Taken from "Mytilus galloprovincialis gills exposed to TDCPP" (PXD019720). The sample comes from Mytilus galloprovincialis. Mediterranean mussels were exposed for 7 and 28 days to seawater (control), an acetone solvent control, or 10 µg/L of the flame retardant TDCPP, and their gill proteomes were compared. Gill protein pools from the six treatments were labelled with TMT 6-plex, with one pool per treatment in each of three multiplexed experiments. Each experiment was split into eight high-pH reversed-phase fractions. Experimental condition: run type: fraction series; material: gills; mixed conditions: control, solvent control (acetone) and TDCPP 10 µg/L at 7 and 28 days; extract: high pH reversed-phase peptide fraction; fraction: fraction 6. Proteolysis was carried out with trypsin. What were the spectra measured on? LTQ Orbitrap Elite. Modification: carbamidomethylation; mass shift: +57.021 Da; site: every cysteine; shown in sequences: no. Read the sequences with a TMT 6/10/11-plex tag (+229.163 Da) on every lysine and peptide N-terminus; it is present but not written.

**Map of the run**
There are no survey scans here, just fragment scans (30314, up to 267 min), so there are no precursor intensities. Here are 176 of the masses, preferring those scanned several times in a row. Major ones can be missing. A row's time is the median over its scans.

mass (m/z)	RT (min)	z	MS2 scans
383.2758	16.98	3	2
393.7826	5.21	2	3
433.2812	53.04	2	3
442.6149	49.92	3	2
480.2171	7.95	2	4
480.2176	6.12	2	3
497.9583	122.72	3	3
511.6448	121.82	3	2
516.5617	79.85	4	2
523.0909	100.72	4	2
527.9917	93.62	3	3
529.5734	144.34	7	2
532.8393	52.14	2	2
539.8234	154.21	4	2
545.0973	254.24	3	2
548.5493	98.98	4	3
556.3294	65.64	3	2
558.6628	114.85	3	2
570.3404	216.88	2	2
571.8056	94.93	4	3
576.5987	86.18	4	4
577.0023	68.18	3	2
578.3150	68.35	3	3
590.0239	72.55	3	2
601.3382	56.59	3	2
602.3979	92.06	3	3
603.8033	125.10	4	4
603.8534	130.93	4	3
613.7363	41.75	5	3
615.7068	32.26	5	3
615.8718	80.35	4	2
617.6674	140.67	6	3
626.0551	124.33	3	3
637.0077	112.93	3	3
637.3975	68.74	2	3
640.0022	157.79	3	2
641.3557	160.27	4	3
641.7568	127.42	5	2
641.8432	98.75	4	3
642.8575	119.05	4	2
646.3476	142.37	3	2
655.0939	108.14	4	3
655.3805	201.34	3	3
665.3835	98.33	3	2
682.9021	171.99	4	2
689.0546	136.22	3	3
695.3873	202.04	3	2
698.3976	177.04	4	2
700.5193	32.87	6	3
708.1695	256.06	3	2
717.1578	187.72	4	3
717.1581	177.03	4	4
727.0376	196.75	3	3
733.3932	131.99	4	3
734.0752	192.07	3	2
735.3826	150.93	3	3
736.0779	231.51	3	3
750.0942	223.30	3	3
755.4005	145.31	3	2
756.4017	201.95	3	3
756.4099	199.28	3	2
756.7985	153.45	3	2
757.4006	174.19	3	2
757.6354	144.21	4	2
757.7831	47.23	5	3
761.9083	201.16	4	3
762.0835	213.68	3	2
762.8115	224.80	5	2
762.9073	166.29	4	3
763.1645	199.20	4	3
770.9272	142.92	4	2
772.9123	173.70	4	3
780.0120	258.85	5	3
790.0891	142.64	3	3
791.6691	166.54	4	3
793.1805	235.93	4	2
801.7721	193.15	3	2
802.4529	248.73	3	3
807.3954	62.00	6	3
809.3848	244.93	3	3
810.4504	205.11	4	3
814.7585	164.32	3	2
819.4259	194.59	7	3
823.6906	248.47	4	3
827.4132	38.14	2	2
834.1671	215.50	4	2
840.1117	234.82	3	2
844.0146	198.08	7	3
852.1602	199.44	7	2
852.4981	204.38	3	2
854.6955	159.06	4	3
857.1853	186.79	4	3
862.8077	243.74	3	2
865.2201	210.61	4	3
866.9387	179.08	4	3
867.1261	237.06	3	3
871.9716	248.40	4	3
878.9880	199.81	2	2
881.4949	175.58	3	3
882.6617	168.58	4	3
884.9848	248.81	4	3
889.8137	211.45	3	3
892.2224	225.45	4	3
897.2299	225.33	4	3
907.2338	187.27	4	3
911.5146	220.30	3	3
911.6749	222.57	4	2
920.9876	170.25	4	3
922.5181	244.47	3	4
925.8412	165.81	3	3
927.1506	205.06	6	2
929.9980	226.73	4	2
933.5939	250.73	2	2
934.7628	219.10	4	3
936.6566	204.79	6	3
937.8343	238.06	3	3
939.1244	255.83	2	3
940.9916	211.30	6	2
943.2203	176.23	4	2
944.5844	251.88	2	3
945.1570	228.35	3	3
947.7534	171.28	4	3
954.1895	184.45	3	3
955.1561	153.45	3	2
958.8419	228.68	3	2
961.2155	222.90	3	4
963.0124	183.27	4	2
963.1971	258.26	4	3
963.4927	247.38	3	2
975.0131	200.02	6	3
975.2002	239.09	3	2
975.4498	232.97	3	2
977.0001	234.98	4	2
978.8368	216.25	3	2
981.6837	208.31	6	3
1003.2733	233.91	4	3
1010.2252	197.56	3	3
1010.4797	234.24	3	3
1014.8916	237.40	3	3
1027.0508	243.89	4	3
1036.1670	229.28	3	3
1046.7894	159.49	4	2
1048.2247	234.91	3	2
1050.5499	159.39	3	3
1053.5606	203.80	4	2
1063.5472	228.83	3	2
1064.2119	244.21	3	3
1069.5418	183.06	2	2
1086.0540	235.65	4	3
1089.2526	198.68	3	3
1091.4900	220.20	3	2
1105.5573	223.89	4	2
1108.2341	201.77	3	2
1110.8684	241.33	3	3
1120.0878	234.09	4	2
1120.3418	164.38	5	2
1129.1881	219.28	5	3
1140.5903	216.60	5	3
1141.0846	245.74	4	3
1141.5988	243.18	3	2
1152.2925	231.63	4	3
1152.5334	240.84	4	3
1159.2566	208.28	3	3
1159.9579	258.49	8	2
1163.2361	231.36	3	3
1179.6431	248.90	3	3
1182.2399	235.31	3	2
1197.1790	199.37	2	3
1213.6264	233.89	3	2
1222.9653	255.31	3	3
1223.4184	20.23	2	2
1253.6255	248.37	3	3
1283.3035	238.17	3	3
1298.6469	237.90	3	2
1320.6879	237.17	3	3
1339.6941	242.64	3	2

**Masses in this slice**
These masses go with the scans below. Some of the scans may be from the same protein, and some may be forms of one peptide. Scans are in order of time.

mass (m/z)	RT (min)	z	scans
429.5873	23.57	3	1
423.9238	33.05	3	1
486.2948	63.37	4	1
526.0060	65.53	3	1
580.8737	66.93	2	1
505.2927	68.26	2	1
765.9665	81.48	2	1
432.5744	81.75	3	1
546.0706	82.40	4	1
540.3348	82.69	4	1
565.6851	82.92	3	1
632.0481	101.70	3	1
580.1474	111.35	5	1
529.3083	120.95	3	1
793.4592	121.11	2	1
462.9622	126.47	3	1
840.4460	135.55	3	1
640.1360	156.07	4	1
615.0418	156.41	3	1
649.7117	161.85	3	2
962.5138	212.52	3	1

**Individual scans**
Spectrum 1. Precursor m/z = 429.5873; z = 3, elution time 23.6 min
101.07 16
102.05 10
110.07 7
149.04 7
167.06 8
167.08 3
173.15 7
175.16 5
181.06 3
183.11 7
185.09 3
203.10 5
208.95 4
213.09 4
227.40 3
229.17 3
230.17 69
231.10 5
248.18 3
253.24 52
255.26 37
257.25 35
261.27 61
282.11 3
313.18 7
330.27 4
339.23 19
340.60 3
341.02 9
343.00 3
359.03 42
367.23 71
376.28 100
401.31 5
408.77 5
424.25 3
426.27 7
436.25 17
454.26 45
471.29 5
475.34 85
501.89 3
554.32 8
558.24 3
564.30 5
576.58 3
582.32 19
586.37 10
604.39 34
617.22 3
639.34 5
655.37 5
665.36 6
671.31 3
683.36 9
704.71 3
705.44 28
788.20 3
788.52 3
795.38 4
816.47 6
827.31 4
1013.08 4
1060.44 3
Plausible peptides:
* HSQTEVK - confident, 99%
Protein: Thymosin beta (MGAL_10B004180, A0A8B6DFA7)
Fragment annotation: 376.28 -> y1+; 475.34 -> y2+; 604.39 -> y3+; 705.44 -> y4+; 367.23 -> b1+; 454.26 -> b2+; 582.32 -> b3+; 683.36 -> b4+; 586.37 -> y3-H2O+; 816.47 -> y5-NH3+; 436.25 -> b2-H2O+; 564.30 -> b3-H2O+; 665.36 -> b4-H2O+; 795.38 -> b5-NH3+; 339.23 -> a1+; 426.27 -> a2+; 554.32 -> a3+; 655.37 -> a4+; 203.10 -> int TE-CO; 213.09 -> int TE-H2O; 231.10 -> int TE; 101.07 -> immonium Q; 102.05 -> immonium E; 110.07 -> immonium H; 230.17 -> cleaved tag

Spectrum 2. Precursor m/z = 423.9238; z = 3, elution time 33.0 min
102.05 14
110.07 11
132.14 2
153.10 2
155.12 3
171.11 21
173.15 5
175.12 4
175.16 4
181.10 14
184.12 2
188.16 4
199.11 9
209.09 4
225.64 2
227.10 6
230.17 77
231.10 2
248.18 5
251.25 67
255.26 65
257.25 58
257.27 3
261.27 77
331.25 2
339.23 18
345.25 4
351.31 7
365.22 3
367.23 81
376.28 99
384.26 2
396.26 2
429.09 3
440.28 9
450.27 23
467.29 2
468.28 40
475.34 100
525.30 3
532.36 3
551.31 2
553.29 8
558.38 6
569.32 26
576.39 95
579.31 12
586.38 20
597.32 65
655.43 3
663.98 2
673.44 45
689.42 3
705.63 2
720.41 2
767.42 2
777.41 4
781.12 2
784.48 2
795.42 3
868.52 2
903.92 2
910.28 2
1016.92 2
Plausible peptides:
* HTEPTVK - confident, 99%
Protein: Thymosin beta (MGAL_10B004180, A0A8B6DFA7)
Fragment annotation: 376.28 -> y1+; 475.34 -> y2+; 576.39 -> y3+; 673.44 -> y4+; 367.23 -> b1+; 184.12 -> b1++; 468.28 -> b2+; 597.32 -> b3+; 795.42 -> b5+; 558.38 -> y3-H2O+; 655.43 -> y4-H2O+; 784.48 -> y5-H2O+; 450.27 -> b2-H2O+; 225.64 -> b2-H2O++; 579.31 -> b3-H2O+; 777.41 -> b5-H2O+; 339.23 -> a1+; 440.28 -> a2+; 569.32 -> a3+; 767.42 -> a5+; 171.11 -> int PT-CO; 181.10 -> int PT-H2O; 199.11 -> int PT; 209.09 -> int EP-H2O; 227.10 -> int EP; 231.10 -> int TE; 102.05 -> immonium E; 110.07 -> immonium H; 230.17 -> cleaved tag

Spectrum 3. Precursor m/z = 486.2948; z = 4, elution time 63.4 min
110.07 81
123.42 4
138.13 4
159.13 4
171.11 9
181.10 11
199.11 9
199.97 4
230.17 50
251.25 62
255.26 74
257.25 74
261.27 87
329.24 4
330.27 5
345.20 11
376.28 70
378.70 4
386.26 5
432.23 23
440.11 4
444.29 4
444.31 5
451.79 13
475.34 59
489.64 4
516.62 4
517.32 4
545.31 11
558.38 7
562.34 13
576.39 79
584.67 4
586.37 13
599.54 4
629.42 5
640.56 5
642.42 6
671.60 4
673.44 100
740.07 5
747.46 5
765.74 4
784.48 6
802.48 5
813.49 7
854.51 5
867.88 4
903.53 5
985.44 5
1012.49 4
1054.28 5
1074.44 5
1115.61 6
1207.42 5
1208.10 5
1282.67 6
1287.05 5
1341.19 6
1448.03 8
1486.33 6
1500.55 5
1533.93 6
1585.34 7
Relative to scan 2, the neutral mass is about 672.40 Da heavier. The peaks in common include that scan's y1+, y2+, y3+ and y4+.
Plausible peptides:
* DSLKHTEPTVK - confident, 99%
Protein: Thymosin beta (MGAL_10B004180, A0A8B6DFA7)
Fragment annotation: 376.28 -> y1+; 475.34 -> y2+; 576.39 -> y3+; 673.44 -> y4+; 802.48 -> y5+; 903.53 -> y6+; 345.20 -> b1+; 432.23 -> b2+; 545.31 -> b3+; 451.79 -> b4++; 558.38 -> y3-H2O+; 784.48 -> y5-H2O+; 747.46 -> y9-NH3++; 517.32 -> a3+; 171.11 -> int PT-CO; 181.10 -> int PT-H2O; 199.11 -> int PT; 110.07 -> immonium H; 230.17 -> cleaved tag

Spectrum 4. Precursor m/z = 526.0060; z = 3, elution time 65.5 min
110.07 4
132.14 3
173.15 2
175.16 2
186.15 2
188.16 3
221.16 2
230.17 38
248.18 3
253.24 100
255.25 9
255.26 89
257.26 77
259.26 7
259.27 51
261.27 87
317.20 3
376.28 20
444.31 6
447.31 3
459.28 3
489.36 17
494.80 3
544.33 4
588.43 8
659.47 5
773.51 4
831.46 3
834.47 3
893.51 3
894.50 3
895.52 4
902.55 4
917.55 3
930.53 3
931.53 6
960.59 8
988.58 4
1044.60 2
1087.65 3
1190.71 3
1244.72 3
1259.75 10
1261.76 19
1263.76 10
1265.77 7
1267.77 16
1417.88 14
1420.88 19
Plausible peptides:
* SKENAVLK - probable, 90%
Protein: Death domain-containing protein (MGAL_10B054177, A0A8B6EY39)
Fragment annotation: 376.28 -> y1+; 489.36 -> y2+; 588.43 -> y3+; 659.47 -> y4+; 773.51 -> y5+; 902.55 -> y6+; 317.20 -> b1+; 917.55 -> b4+; 459.28 -> b4++; 988.58 -> b5+; 494.80 -> b5++; 1087.65 -> b6+; 544.33 -> b6++; 960.59 -> a5+; 230.17 -> cleaved tag

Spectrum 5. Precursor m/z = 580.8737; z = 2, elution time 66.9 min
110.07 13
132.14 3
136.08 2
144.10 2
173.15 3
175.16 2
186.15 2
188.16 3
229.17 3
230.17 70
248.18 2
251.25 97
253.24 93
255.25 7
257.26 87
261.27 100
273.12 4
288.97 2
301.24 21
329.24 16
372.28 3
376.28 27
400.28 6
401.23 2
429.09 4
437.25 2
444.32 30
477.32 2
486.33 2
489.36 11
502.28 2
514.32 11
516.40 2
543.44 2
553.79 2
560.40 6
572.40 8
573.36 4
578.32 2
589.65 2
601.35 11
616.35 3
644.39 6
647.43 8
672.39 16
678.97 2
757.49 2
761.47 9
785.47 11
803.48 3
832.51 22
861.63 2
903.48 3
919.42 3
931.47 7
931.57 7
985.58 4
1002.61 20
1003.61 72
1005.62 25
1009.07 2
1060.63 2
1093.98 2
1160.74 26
Plausible peptides:
* VANSAIK - confident, 99%
Protein: Uncharacterized protein (MGAL_10B046794, A0A8B6H4Z2)
Fragment annotation: 376.28 -> y1+; 489.36 -> y2+; 560.40 -> y3+; 647.43 -> y4+; 761.47 -> y5+; 832.51 -> y6+; 329.24 -> b1+; 400.28 -> b2+; 514.32 -> b3+; 601.35 -> b4+; 672.39 -> b5+; 785.47 -> b6+; 301.24 -> a1+; 372.28 -> a2+; 486.33 -> a3+; 573.36 -> a4+; 644.39 -> a5+; 1160.74 -> precursor+; 230.17 -> cleaved tag

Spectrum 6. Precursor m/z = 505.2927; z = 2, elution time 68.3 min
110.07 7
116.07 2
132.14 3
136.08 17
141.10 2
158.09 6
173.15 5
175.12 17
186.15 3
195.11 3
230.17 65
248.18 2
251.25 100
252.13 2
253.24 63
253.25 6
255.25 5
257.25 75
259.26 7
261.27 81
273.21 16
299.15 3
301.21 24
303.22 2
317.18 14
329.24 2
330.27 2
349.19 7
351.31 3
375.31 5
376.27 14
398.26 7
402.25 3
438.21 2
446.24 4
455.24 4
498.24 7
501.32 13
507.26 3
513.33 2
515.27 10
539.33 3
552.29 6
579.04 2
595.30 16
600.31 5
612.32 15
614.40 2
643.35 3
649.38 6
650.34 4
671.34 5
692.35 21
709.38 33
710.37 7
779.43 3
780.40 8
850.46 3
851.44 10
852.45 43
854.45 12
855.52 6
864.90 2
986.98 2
Plausible peptides:
* APPPGWR - confident, 98%
Protein: Pyruvate carboxylase (MGAL_10B041924, A0A8B6G4G5)
Fragment annotation: 175.12 -> y1+; 515.27 -> y4+; 612.32 -> y5+; 709.38 -> y6+; 301.21 -> b1+; 398.26 -> b2+; 649.38 -> b5+; 158.09 -> y1-NH3+; 498.24 -> y4-NH3+; 595.30 -> y5-NH3+; 692.35 -> y6-NH3+; 273.21 -> a1+; 252.13 -> int PPG; 349.19 -> int PPPG; 230.17 -> cleaved tag

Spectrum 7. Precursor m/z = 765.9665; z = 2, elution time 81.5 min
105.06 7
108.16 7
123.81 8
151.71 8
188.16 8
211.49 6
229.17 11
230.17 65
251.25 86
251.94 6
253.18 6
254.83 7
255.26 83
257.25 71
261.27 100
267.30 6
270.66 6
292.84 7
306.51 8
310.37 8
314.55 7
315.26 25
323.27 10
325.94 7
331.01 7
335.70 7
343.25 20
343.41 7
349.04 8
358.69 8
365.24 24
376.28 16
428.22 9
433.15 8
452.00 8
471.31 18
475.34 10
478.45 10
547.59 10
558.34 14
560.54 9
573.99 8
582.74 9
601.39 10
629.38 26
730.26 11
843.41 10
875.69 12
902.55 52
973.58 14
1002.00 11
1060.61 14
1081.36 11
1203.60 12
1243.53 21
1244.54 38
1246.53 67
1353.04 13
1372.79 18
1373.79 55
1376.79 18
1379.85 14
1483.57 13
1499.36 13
Plausible peptides:
* LQSAPTQTVK - confident, 99%
Protein: Fragile X mental retardation protein (MGAL_10B073588, A0A8B6G7G7)
Fragment annotation: 376.28 -> y1+; 475.34 -> y2+; 902.55 -> y6+; 973.58 -> y7+; 1060.61 -> y8+; 343.25 -> b1+; 471.31 -> b2+; 558.34 -> b3+; 629.38 -> b4+; 315.26 -> a1+; 601.39 -> a4+; 230.17 -> cleaved tag

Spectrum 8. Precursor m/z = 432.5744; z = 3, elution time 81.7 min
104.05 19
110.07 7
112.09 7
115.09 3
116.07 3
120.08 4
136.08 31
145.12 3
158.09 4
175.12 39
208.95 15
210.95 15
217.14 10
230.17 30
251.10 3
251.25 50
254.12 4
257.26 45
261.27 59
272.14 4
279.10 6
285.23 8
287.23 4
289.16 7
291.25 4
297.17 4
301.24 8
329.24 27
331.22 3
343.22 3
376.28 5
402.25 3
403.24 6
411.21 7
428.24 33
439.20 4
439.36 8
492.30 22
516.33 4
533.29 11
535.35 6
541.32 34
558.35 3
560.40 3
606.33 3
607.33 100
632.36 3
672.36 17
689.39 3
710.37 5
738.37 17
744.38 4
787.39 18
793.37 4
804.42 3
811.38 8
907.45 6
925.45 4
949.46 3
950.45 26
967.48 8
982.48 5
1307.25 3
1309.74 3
Plausible peptides:
* VYDMINRR - confident, 99%
Protein: RNA helicase (MGAL_10B032389, A0A8B6F7Z1)
Fragment annotation: 175.12 -> y1+; 331.22 -> y2+; 558.35 -> y4+; 689.39 -> y5+; 804.42 -> y6+; 967.48 -> y7+; 329.24 -> b1+; 492.30 -> b2+; 607.33 -> b3+; 738.37 -> b4+; 158.09 -> y1-NH3+; 428.24 -> y3-NH3+; 541.32 -> y4-NH3+; 672.36 -> y5-NH3+; 787.39 -> y6-NH3+; 949.46 -> y7-H2O+; 950.45 -> y7-NH3+; 301.24 -> a1+; 710.37 -> a4+; 251.10 -> int YD-CO; 279.10 -> int YD; 104.05 -> immonium M; 112.09 -> immonium R-NH3; 136.08 -> immonium Y; 230.17 -> cleaved tag

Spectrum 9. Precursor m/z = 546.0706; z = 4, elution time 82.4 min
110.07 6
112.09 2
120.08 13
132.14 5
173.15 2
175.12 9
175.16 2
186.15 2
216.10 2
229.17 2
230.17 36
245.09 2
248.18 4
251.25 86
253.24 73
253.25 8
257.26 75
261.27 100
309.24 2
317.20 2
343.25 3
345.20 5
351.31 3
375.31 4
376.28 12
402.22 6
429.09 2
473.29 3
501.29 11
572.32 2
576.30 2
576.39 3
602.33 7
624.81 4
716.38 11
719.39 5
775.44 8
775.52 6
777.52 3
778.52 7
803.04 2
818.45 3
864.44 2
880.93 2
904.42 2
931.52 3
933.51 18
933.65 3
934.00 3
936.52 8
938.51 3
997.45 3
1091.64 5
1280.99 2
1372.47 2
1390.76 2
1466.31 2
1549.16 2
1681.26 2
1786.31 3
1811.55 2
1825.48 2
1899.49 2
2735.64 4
Plausible peptides:
* DGVTNFNRN(deam)SLKK - possible, 45%
* DGVTNFN(deam)RNSLKK - unlikely, 25%
Protein: Thymosin beta (MGAL_10B004180, A0A8B6DFA7), if the peptide is right
Fragment annotation, assuming the first: 376.28 -> y1+; 933.65 -> y4+; 345.20 -> b1+; 402.22 -> b2+; 501.29 -> b3+; 602.33 -> b4+; 716.38 -> b5+; 624.81 -> b9++; 317.20 -> a1+; 473.29 -> a3+; 112.09 -> immonium R-NH3; 120.08 -> immonium F; 230.17 -> cleaved tag

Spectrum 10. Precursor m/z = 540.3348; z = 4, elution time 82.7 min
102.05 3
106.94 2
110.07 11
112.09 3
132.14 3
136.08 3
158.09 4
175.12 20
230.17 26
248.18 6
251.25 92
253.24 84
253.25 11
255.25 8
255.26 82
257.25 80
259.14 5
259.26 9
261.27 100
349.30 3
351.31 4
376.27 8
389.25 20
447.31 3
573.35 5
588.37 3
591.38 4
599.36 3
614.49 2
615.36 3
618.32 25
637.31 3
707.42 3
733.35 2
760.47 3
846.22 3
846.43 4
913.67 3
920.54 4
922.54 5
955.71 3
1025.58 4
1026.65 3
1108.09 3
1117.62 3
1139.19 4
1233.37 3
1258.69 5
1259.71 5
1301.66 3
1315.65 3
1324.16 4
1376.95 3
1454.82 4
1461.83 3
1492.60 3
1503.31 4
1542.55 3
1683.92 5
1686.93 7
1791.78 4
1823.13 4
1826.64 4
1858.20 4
Plausible peptides:
* GTKPIKLDNDITR - probable, 90%
Protein: Fumarylacetoacetase (MGAL_10B012253, A0A8B6HBA9)
Fragment annotation: 175.12 -> y1+; 389.25 -> y3+; 618.32 -> y5+; 733.35 -> y6+; 846.43 -> y7+; 707.42 -> y10++; 158.09 -> y1-NH3+; 259.14 -> y2-NH3+; 112.09 -> immonium R-NH3; 230.17 -> cleaved tag

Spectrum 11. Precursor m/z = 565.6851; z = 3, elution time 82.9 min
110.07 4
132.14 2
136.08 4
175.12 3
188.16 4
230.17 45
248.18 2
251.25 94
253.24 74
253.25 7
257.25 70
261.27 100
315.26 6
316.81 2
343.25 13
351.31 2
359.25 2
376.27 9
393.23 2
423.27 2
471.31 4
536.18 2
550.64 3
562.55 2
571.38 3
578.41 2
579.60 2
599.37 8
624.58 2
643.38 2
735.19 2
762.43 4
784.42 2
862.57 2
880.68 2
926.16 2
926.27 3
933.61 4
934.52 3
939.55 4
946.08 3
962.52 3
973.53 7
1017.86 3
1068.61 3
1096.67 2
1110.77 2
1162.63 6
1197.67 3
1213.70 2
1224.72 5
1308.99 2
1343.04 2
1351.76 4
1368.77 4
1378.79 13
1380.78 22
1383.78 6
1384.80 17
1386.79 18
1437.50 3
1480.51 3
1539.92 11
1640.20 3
Plausible peptides:
* LQQYAEKK - probable, 90%
Protein: Elongation factor 1-beta (MGAL_10B089654, A0A8B6H785)
Fragment annotation: 376.27 -> y1+; 862.57 -> y3+; 933.61 -> y4+; 1096.67 -> y5+; 1224.72 -> y6+; 343.25 -> b1+; 471.31 -> b2+; 599.37 -> b3+; 762.43 -> b4+; 962.52 -> b6+; 359.25 -> y1-NH3+; 315.26 -> a1+; 571.38 -> a3+; 934.52 -> a6+; 136.08 -> immonium Y; 230.17 -> cleaved tag

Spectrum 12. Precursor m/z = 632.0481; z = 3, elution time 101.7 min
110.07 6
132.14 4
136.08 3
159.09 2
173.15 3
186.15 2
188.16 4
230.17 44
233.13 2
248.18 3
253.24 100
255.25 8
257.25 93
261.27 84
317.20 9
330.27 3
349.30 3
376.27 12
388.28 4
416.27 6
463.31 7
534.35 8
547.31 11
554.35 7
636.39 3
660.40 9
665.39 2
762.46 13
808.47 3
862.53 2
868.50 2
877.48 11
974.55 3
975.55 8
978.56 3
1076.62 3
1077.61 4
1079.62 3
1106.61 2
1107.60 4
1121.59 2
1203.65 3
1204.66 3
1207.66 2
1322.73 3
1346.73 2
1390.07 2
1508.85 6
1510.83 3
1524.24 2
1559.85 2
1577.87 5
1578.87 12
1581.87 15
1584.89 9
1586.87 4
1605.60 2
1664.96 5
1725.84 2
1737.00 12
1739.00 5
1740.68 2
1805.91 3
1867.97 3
Plausible peptides:
* SVMIKDEVASK - probable, 90%
Protein: Pyruvate carboxylase (MGAL_10B041924, A0A8B6G4G5)
Fragment annotation: 376.27 -> y1+; 463.31 -> y2+; 534.35 -> y3+; 762.46 -> y5+; 877.48 -> y6+; 317.20 -> b1+; 416.27 -> b2+; 547.31 -> b3+; 660.40 -> b4+; 388.28 -> a2+; 230.17 -> cleaved tag

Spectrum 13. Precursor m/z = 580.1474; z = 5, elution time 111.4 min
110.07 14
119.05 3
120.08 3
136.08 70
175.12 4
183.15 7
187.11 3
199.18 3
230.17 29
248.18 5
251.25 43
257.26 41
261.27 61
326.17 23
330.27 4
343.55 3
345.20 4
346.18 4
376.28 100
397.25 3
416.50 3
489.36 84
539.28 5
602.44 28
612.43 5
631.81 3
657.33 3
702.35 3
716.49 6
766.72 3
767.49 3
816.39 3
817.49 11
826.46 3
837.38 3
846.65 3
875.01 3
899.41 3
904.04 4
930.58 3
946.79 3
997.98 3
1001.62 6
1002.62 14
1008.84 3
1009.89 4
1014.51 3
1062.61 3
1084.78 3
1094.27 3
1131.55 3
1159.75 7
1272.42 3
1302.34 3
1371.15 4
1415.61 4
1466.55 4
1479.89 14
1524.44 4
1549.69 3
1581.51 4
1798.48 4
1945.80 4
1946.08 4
Plausible peptides:
* DKDKPAHPLDVNYNLLK - probable, 90%
Protein: Poly [ADP-ribose] polymerase (MGAL_10B072802, A0A8B6CNC1)
Fragment annotation: 376.28 -> y1+; 489.36 -> y2+; 602.44 -> y3+; 716.49 -> y4+; 345.20 -> b1+; 817.49 -> b3+; 1479.89 -> b7+; 326.17 -> int PLD; 539.28 -> int PLDVN; 702.35 -> int PLDVNY; 110.07 -> immonium H; 136.08 -> immonium Y; 230.17 -> cleaved tag

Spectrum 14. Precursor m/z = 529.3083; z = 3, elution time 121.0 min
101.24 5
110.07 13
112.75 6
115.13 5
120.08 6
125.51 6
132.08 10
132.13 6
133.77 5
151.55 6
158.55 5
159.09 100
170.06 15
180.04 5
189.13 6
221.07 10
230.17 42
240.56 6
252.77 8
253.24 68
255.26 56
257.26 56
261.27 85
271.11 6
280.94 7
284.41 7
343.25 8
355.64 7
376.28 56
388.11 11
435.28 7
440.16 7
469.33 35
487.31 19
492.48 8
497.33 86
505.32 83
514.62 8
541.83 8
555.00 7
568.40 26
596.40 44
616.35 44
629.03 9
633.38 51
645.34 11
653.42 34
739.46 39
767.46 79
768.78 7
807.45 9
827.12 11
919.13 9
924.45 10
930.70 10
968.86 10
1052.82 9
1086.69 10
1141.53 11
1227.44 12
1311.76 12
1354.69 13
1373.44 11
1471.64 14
Plausible peptides:
* GPLVGNWQEK - confident, 99%
Protein: Phosphatidylinositol transfer protein N-terminal domain-containing protein (MGAL_10B017931, A0A8B6HP84)
Fragment annotation: 376.28 -> y1+; 505.32 -> y2+; 633.38 -> y3+; 497.33 -> b3+; 596.40 -> b4+; 653.42 -> b5+; 767.46 -> b6+; 487.31 -> y2-H2O+; 616.35 -> y3-NH3+; 469.33 -> a3+; 568.40 -> a4+; 739.46 -> a6+; 159.09 -> immonium W; 230.17 -> cleaved tag

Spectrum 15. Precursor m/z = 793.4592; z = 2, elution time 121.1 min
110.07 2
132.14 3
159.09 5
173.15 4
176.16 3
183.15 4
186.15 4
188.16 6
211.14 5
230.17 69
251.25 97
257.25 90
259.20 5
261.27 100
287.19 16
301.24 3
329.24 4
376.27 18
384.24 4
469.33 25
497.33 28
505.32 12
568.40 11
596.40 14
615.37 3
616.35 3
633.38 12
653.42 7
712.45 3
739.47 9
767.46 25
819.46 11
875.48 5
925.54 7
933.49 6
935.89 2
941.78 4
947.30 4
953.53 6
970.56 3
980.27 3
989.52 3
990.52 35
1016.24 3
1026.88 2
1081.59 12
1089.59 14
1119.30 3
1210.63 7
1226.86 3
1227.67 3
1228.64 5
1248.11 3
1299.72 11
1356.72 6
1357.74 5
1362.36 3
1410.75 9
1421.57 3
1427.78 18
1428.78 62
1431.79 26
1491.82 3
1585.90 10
The same neutral mass as scan 14, at another charge and at about the same time. The peaks in common include scan 14's b3+, b4+, b5+, b6+, y1+, y2+ and y3+.
Plausible peptides:
* GPLVGNWQEK - confident, 99%
Protein: Phosphatidylinositol transfer protein N-terminal domain-containing protein (MGAL_10B017931, A0A8B6HP84)
Fragment annotation: 376.27 -> y1+; 505.32 -> y2+; 633.38 -> y3+; 819.46 -> y4+; 933.49 -> y5+; 990.52 -> y6+; 1089.59 -> y7+; 1299.72 -> y9+; 287.19 -> b1+; 384.24 -> b2+; 497.33 -> b3+; 596.40 -> b4+; 653.42 -> b5+; 767.46 -> b6+; 953.53 -> b7+; 1081.59 -> b8+; 1210.63 -> b9+; 615.37 -> y3-H2O+; 616.35 -> y3-NH3+; 259.20 -> a1+; 469.33 -> a3+; 568.40 -> a4+; 739.47 -> a6+; 925.54 -> a7+; 1585.90 -> precursor+; 159.09 -> immonium W; 230.17 -> cleaved tag

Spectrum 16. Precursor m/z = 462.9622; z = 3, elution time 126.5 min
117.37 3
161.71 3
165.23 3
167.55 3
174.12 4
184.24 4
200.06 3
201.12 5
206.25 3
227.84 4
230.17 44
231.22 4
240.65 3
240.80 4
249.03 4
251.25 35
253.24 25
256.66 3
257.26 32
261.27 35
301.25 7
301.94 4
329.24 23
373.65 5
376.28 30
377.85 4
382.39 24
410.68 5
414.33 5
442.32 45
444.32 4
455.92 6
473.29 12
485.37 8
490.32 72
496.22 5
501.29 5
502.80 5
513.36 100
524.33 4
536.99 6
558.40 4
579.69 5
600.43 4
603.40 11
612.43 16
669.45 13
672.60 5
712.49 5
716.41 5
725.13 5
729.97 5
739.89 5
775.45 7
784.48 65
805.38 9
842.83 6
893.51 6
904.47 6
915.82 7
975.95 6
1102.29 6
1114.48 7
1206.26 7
Plausible peptides:
* VLAVGDLNK - confident, 99%
Protein: Pyruvate carboxylase (MGAL_10B041924, A0A8B6G4G5)
Fragment annotation: 376.28 -> y1+; 490.32 -> y2+; 603.40 -> y3+; 775.45 -> y5+; 329.24 -> b1+; 442.32 -> b2+; 513.36 -> b3+; 612.43 -> b4+; 669.45 -> b5+; 784.48 -> b6+; 473.29 -> y2-NH3+; 301.25 -> a1+; 414.33 -> a2+; 485.37 -> a3+; 230.17 -> cleaved tag

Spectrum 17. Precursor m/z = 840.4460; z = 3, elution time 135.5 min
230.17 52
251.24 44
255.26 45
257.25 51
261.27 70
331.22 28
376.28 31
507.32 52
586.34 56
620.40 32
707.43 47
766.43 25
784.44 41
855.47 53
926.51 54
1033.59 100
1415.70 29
Plausible peptides:
* TPTGPTAACTLDAPTQSLMK - confident, 99%
Protein: Poly [ADP-ribose] polymerase (MGAL_10B072802, A0A8B6CNC1)
Fragment annotation: 376.28 -> y1+; 507.32 -> y2+; 620.40 -> y3+; 707.43 -> y4+; 1033.59 -> y7+; 331.22 -> b1+; 586.34 -> b4+; 784.44 -> b6+; 855.47 -> b7+; 926.51 -> b8+; 1415.70 -> b12+; 766.43 -> b6-H2O+; 230.17 -> cleaved tag

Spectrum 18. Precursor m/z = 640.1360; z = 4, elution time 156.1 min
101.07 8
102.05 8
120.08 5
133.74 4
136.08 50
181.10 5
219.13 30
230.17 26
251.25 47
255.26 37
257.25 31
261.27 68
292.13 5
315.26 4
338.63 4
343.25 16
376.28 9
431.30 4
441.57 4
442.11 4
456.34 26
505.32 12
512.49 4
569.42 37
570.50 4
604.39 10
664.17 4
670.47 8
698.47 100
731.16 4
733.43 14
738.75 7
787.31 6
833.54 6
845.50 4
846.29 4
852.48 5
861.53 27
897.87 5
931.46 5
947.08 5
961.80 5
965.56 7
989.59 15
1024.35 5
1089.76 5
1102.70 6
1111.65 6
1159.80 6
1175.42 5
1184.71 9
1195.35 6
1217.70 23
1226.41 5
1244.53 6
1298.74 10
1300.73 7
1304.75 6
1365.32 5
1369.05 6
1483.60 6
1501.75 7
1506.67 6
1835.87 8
Plausible peptides:
* ILLEYQLDHLKEVEK - confident, 99%
Protein: Fragile X mental retardation protein (MGAL_10B073588, A0A8B6G7G7)
Fragment annotation: 376.28 -> y1+; 505.32 -> y2+; 604.39 -> y3+; 733.43 -> y4+; 343.25 -> b1+; 456.34 -> b2+; 569.42 -> b3+; 698.47 -> b4+; 861.53 -> b5+; 989.59 -> b6+; 1217.70 -> b8+; 315.26 -> a1+; 670.47 -> a4+; 833.54 -> a5+; 292.13 -> int YQ; 101.07 -> immonium Q; 102.05 -> immonium E; 136.08 -> immonium Y; 230.17 -> cleaved tag

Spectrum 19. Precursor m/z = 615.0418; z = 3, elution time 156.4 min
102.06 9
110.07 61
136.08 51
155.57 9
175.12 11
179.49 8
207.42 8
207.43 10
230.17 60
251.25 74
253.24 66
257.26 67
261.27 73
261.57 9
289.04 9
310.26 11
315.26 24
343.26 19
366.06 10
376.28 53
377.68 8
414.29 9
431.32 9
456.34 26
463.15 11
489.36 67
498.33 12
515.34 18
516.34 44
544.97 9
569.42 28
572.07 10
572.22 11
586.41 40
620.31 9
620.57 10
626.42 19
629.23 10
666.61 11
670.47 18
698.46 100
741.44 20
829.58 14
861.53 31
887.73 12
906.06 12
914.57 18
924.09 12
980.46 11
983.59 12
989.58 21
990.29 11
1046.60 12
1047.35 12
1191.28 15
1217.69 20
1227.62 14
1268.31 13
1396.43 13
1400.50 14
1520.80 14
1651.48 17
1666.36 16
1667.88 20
Compared with scan 18, the neutral mass is about 714.41 Da lighter. The peaks in common include scan 18's b1+, b2+, b3+, b4+, b5+, b6+, b8+ and y1+.
Plausible peptides:
* ILLEYQLDHLK - confident, 99%
Protein: Fragile X mental retardation protein (MGAL_10B073588, A0A8B6G7G7)
Fragment annotation: 376.28 -> y1+; 489.36 -> y2+; 626.42 -> y3+; 741.44 -> y4+; 343.26 -> b1+; 456.34 -> b2+; 569.42 -> b3+; 698.46 -> b4+; 861.53 -> b5+; 989.58 -> b6+; 1217.69 -> b8+; 315.26 -> a1+; 670.47 -> a4+; 102.06 -> immonium E; 110.07 -> immonium H; 136.08 -> immonium Y; 230.17 -> cleaved tag

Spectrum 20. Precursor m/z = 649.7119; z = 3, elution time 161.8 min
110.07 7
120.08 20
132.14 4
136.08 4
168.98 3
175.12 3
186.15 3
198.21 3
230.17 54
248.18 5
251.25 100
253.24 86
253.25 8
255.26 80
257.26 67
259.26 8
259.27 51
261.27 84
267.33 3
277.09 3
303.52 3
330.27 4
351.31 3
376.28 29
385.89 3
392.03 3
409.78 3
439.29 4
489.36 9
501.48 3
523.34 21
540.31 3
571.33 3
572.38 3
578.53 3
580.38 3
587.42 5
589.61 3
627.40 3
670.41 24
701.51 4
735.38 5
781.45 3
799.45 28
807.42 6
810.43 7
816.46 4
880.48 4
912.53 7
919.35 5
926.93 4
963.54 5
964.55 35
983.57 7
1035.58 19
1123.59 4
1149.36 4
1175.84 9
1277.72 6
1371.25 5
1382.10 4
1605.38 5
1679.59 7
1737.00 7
Plausible peptides:
* KFDDAIEFFK - confident, 99%
Protein: Uncharacterized protein (MGAL_10B053203, A0A8B6FKL3)
Fragment annotation: 376.28 -> y1+; 523.34 -> y2+; 670.41 -> y3+; 799.45 -> y4+; 912.53 -> y5+; 983.57 -> y6+; 587.42 -> b1+; 964.55 -> b4+; 1035.58 -> b5+; 1277.72 -> b7+; 781.45 -> y4-H2O+; 120.08 -> immonium F; 230.17 -> cleaved tag

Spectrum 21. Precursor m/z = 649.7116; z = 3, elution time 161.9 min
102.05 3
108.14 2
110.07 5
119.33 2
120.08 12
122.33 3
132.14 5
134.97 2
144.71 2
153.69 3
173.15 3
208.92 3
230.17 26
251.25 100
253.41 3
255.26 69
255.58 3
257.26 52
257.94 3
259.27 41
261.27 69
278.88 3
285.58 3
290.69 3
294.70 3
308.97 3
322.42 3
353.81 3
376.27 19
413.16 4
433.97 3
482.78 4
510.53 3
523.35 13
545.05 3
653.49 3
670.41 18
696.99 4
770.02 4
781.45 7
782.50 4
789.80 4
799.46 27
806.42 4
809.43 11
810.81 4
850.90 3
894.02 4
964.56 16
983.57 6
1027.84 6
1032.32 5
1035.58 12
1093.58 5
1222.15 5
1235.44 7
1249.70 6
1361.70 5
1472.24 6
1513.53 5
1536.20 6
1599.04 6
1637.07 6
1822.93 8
The same precursor as scan 20 and at about the same time. Recurring here: that scan's b4+, b5+, y1+, y2+, y3+, y4+ and y6+.
Plausible peptides:
* KFDDAIEFFK - confident, 99%
Protein: Uncharacterized protein (MGAL_10B053203, A0A8B6FKL3)
Fragment annotation: 376.27 -> y1+; 523.35 -> y2+; 670.41 -> y3+; 799.46 -> y4+; 983.57 -> y6+; 964.56 -> b4+; 482.78 -> b4++; 1035.58 -> b5+; 781.45 -> y4-H2O+; 102.05 -> immonium E; 120.08 -> immonium F; 230.17 -> cleaved tag

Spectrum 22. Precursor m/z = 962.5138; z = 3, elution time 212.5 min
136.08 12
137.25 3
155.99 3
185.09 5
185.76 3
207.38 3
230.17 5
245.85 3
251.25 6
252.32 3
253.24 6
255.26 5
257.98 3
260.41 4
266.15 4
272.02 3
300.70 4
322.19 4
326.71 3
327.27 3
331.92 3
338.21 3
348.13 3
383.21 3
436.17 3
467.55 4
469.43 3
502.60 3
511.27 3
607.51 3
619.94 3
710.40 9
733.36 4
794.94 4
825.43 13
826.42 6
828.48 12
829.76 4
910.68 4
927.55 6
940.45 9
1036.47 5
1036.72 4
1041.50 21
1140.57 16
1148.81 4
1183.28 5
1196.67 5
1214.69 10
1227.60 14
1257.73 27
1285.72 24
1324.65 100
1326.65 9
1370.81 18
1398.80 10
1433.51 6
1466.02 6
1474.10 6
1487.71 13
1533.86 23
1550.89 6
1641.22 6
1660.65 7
Plausible peptides:
* IRDVDVLSSALYPSVTDDFLQFR - confident, 99%
Protein: Pyruvate carboxylase (MGAL_10B041924, A0A8B6G4G5)
Fragment annotation: 322.19 -> y2+; 710.40 -> y5+; 825.43 -> y6+; 940.45 -> y7+; 1041.50 -> y8+; 1140.57 -> y9+; 1227.60 -> y10+; 1324.65 -> y11+; 1487.71 -> y12+; 828.48 -> b5+; 927.55 -> b6+; 1214.69 -> b9+; 1285.72 -> b10+; 1398.80 -> b11+; 1196.67 -> b9-H2O+; 1257.73 -> a10+; 1370.81 -> a11+; 185.09 -> int PS; 136.08 -> immonium Y; 230.17 -> cleaved tag

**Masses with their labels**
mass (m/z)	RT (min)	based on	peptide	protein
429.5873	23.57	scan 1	HSQTEVK	Thymosin beta (A0A8B6DFA7)
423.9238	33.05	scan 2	HTEPTVK	Thymosin beta (A0A8B6DFA7)
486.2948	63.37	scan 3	DSLKHTEPTVK	Thymosin beta (A0A8B6DFA7)
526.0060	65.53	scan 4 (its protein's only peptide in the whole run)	SKENAVLK	Death domain-containing protein (A0A8B6EY39) (rests on one peptide)
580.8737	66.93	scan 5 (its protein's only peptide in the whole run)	VANSAIK	Uncharacterized protein (A0A8B6H4Z2) (rests on one peptide)
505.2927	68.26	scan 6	APPPGWR	Pyruvate carboxylase (A0A8B6G4G5)
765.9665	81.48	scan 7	LQSAPTQTVK	Fragile X mental retardation protein (A0A8B6G7G7)
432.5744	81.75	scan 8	VYDMINRR	RNA helicase (A0A8B6F7Z1)
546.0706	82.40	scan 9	DGVTNFNRN(deam)SLKK (only a guess)	Thymosin beta (A0A8B6DFA7), if the peptide is right
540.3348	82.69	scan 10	GTKPIKLDNDITR	Fumarylacetoacetase (A0A8B6HBA9)
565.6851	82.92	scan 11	LQQYAEKK	Elongation factor 1-beta (A0A8B6H785)
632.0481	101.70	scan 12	SVMIKDEVASK	Pyruvate carboxylase (A0A8B6G4G5)
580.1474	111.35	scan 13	DKDKPAHPLDVNYNLLK	Poly [ADP-ribose] polymerase (A0A8B6CNC1)
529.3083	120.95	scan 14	GPLVGNWQEK	Phosphatidylinositol transfer protein N-terminal domain-containing protein (A0A8B6HP84)
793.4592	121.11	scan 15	GPLVGNWQEK	Phosphatidylinositol transfer protein N-terminal domain-containing protein (A0A8B6HP84)
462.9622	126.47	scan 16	VLAVGDLNK	Pyruvate carboxylase (A0A8B6G4G5)
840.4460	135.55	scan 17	TPTGPTAACTLDAPTQSLMK	Poly [ADP-ribose] polymerase (A0A8B6CNC1)
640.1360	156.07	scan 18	ILLEYQLDHLKEVEK	Fragile X mental retardation protein (A0A8B6G7G7)
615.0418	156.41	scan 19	ILLEYQLDHLK	Fragile X mental retardation protein (A0A8B6G7G7)
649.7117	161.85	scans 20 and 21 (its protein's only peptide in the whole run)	KFDDAIEFFK	Uncharacterized protein (A0A8B6FKL3) (rests on one peptide)
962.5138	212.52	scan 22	IRDVDVLSSALYPSVTDDFLQFR	Pyruvate carboxylase (A0A8B6G4G5)

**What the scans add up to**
- Scans 1, 2 and 3: 3 peptides of Thymosin beta (MGAL_10B004180, A0A8B6DFA7). These scans cover residues 142-148 and 176-186 of its 240 residues. Scan 9 may belong here too.
- Scans 6, 12, 16 and 22: 4 peptides of Pyruvate carboxylase (MGAL_10B041924, A0A8B6G4G5). These scans cover residues 102-108, 568-590, 628-636 and 652-662 of its 748 residues.
- Scans 7, 18 and 19: 3 peptides of Fragile X mental retardation protein (MGAL_10B073588, A0A8B6G7G7). These scans cover residues 356-370 and 589-598 of its 681 residues.
- Scans 13 and 17: 2 peptides of Poly [ADP-ribose] polymerase (MGAL_10B072802, A0A8B6CNC1). These scans cover residues 169-188 and 304-320 of its 528 residues.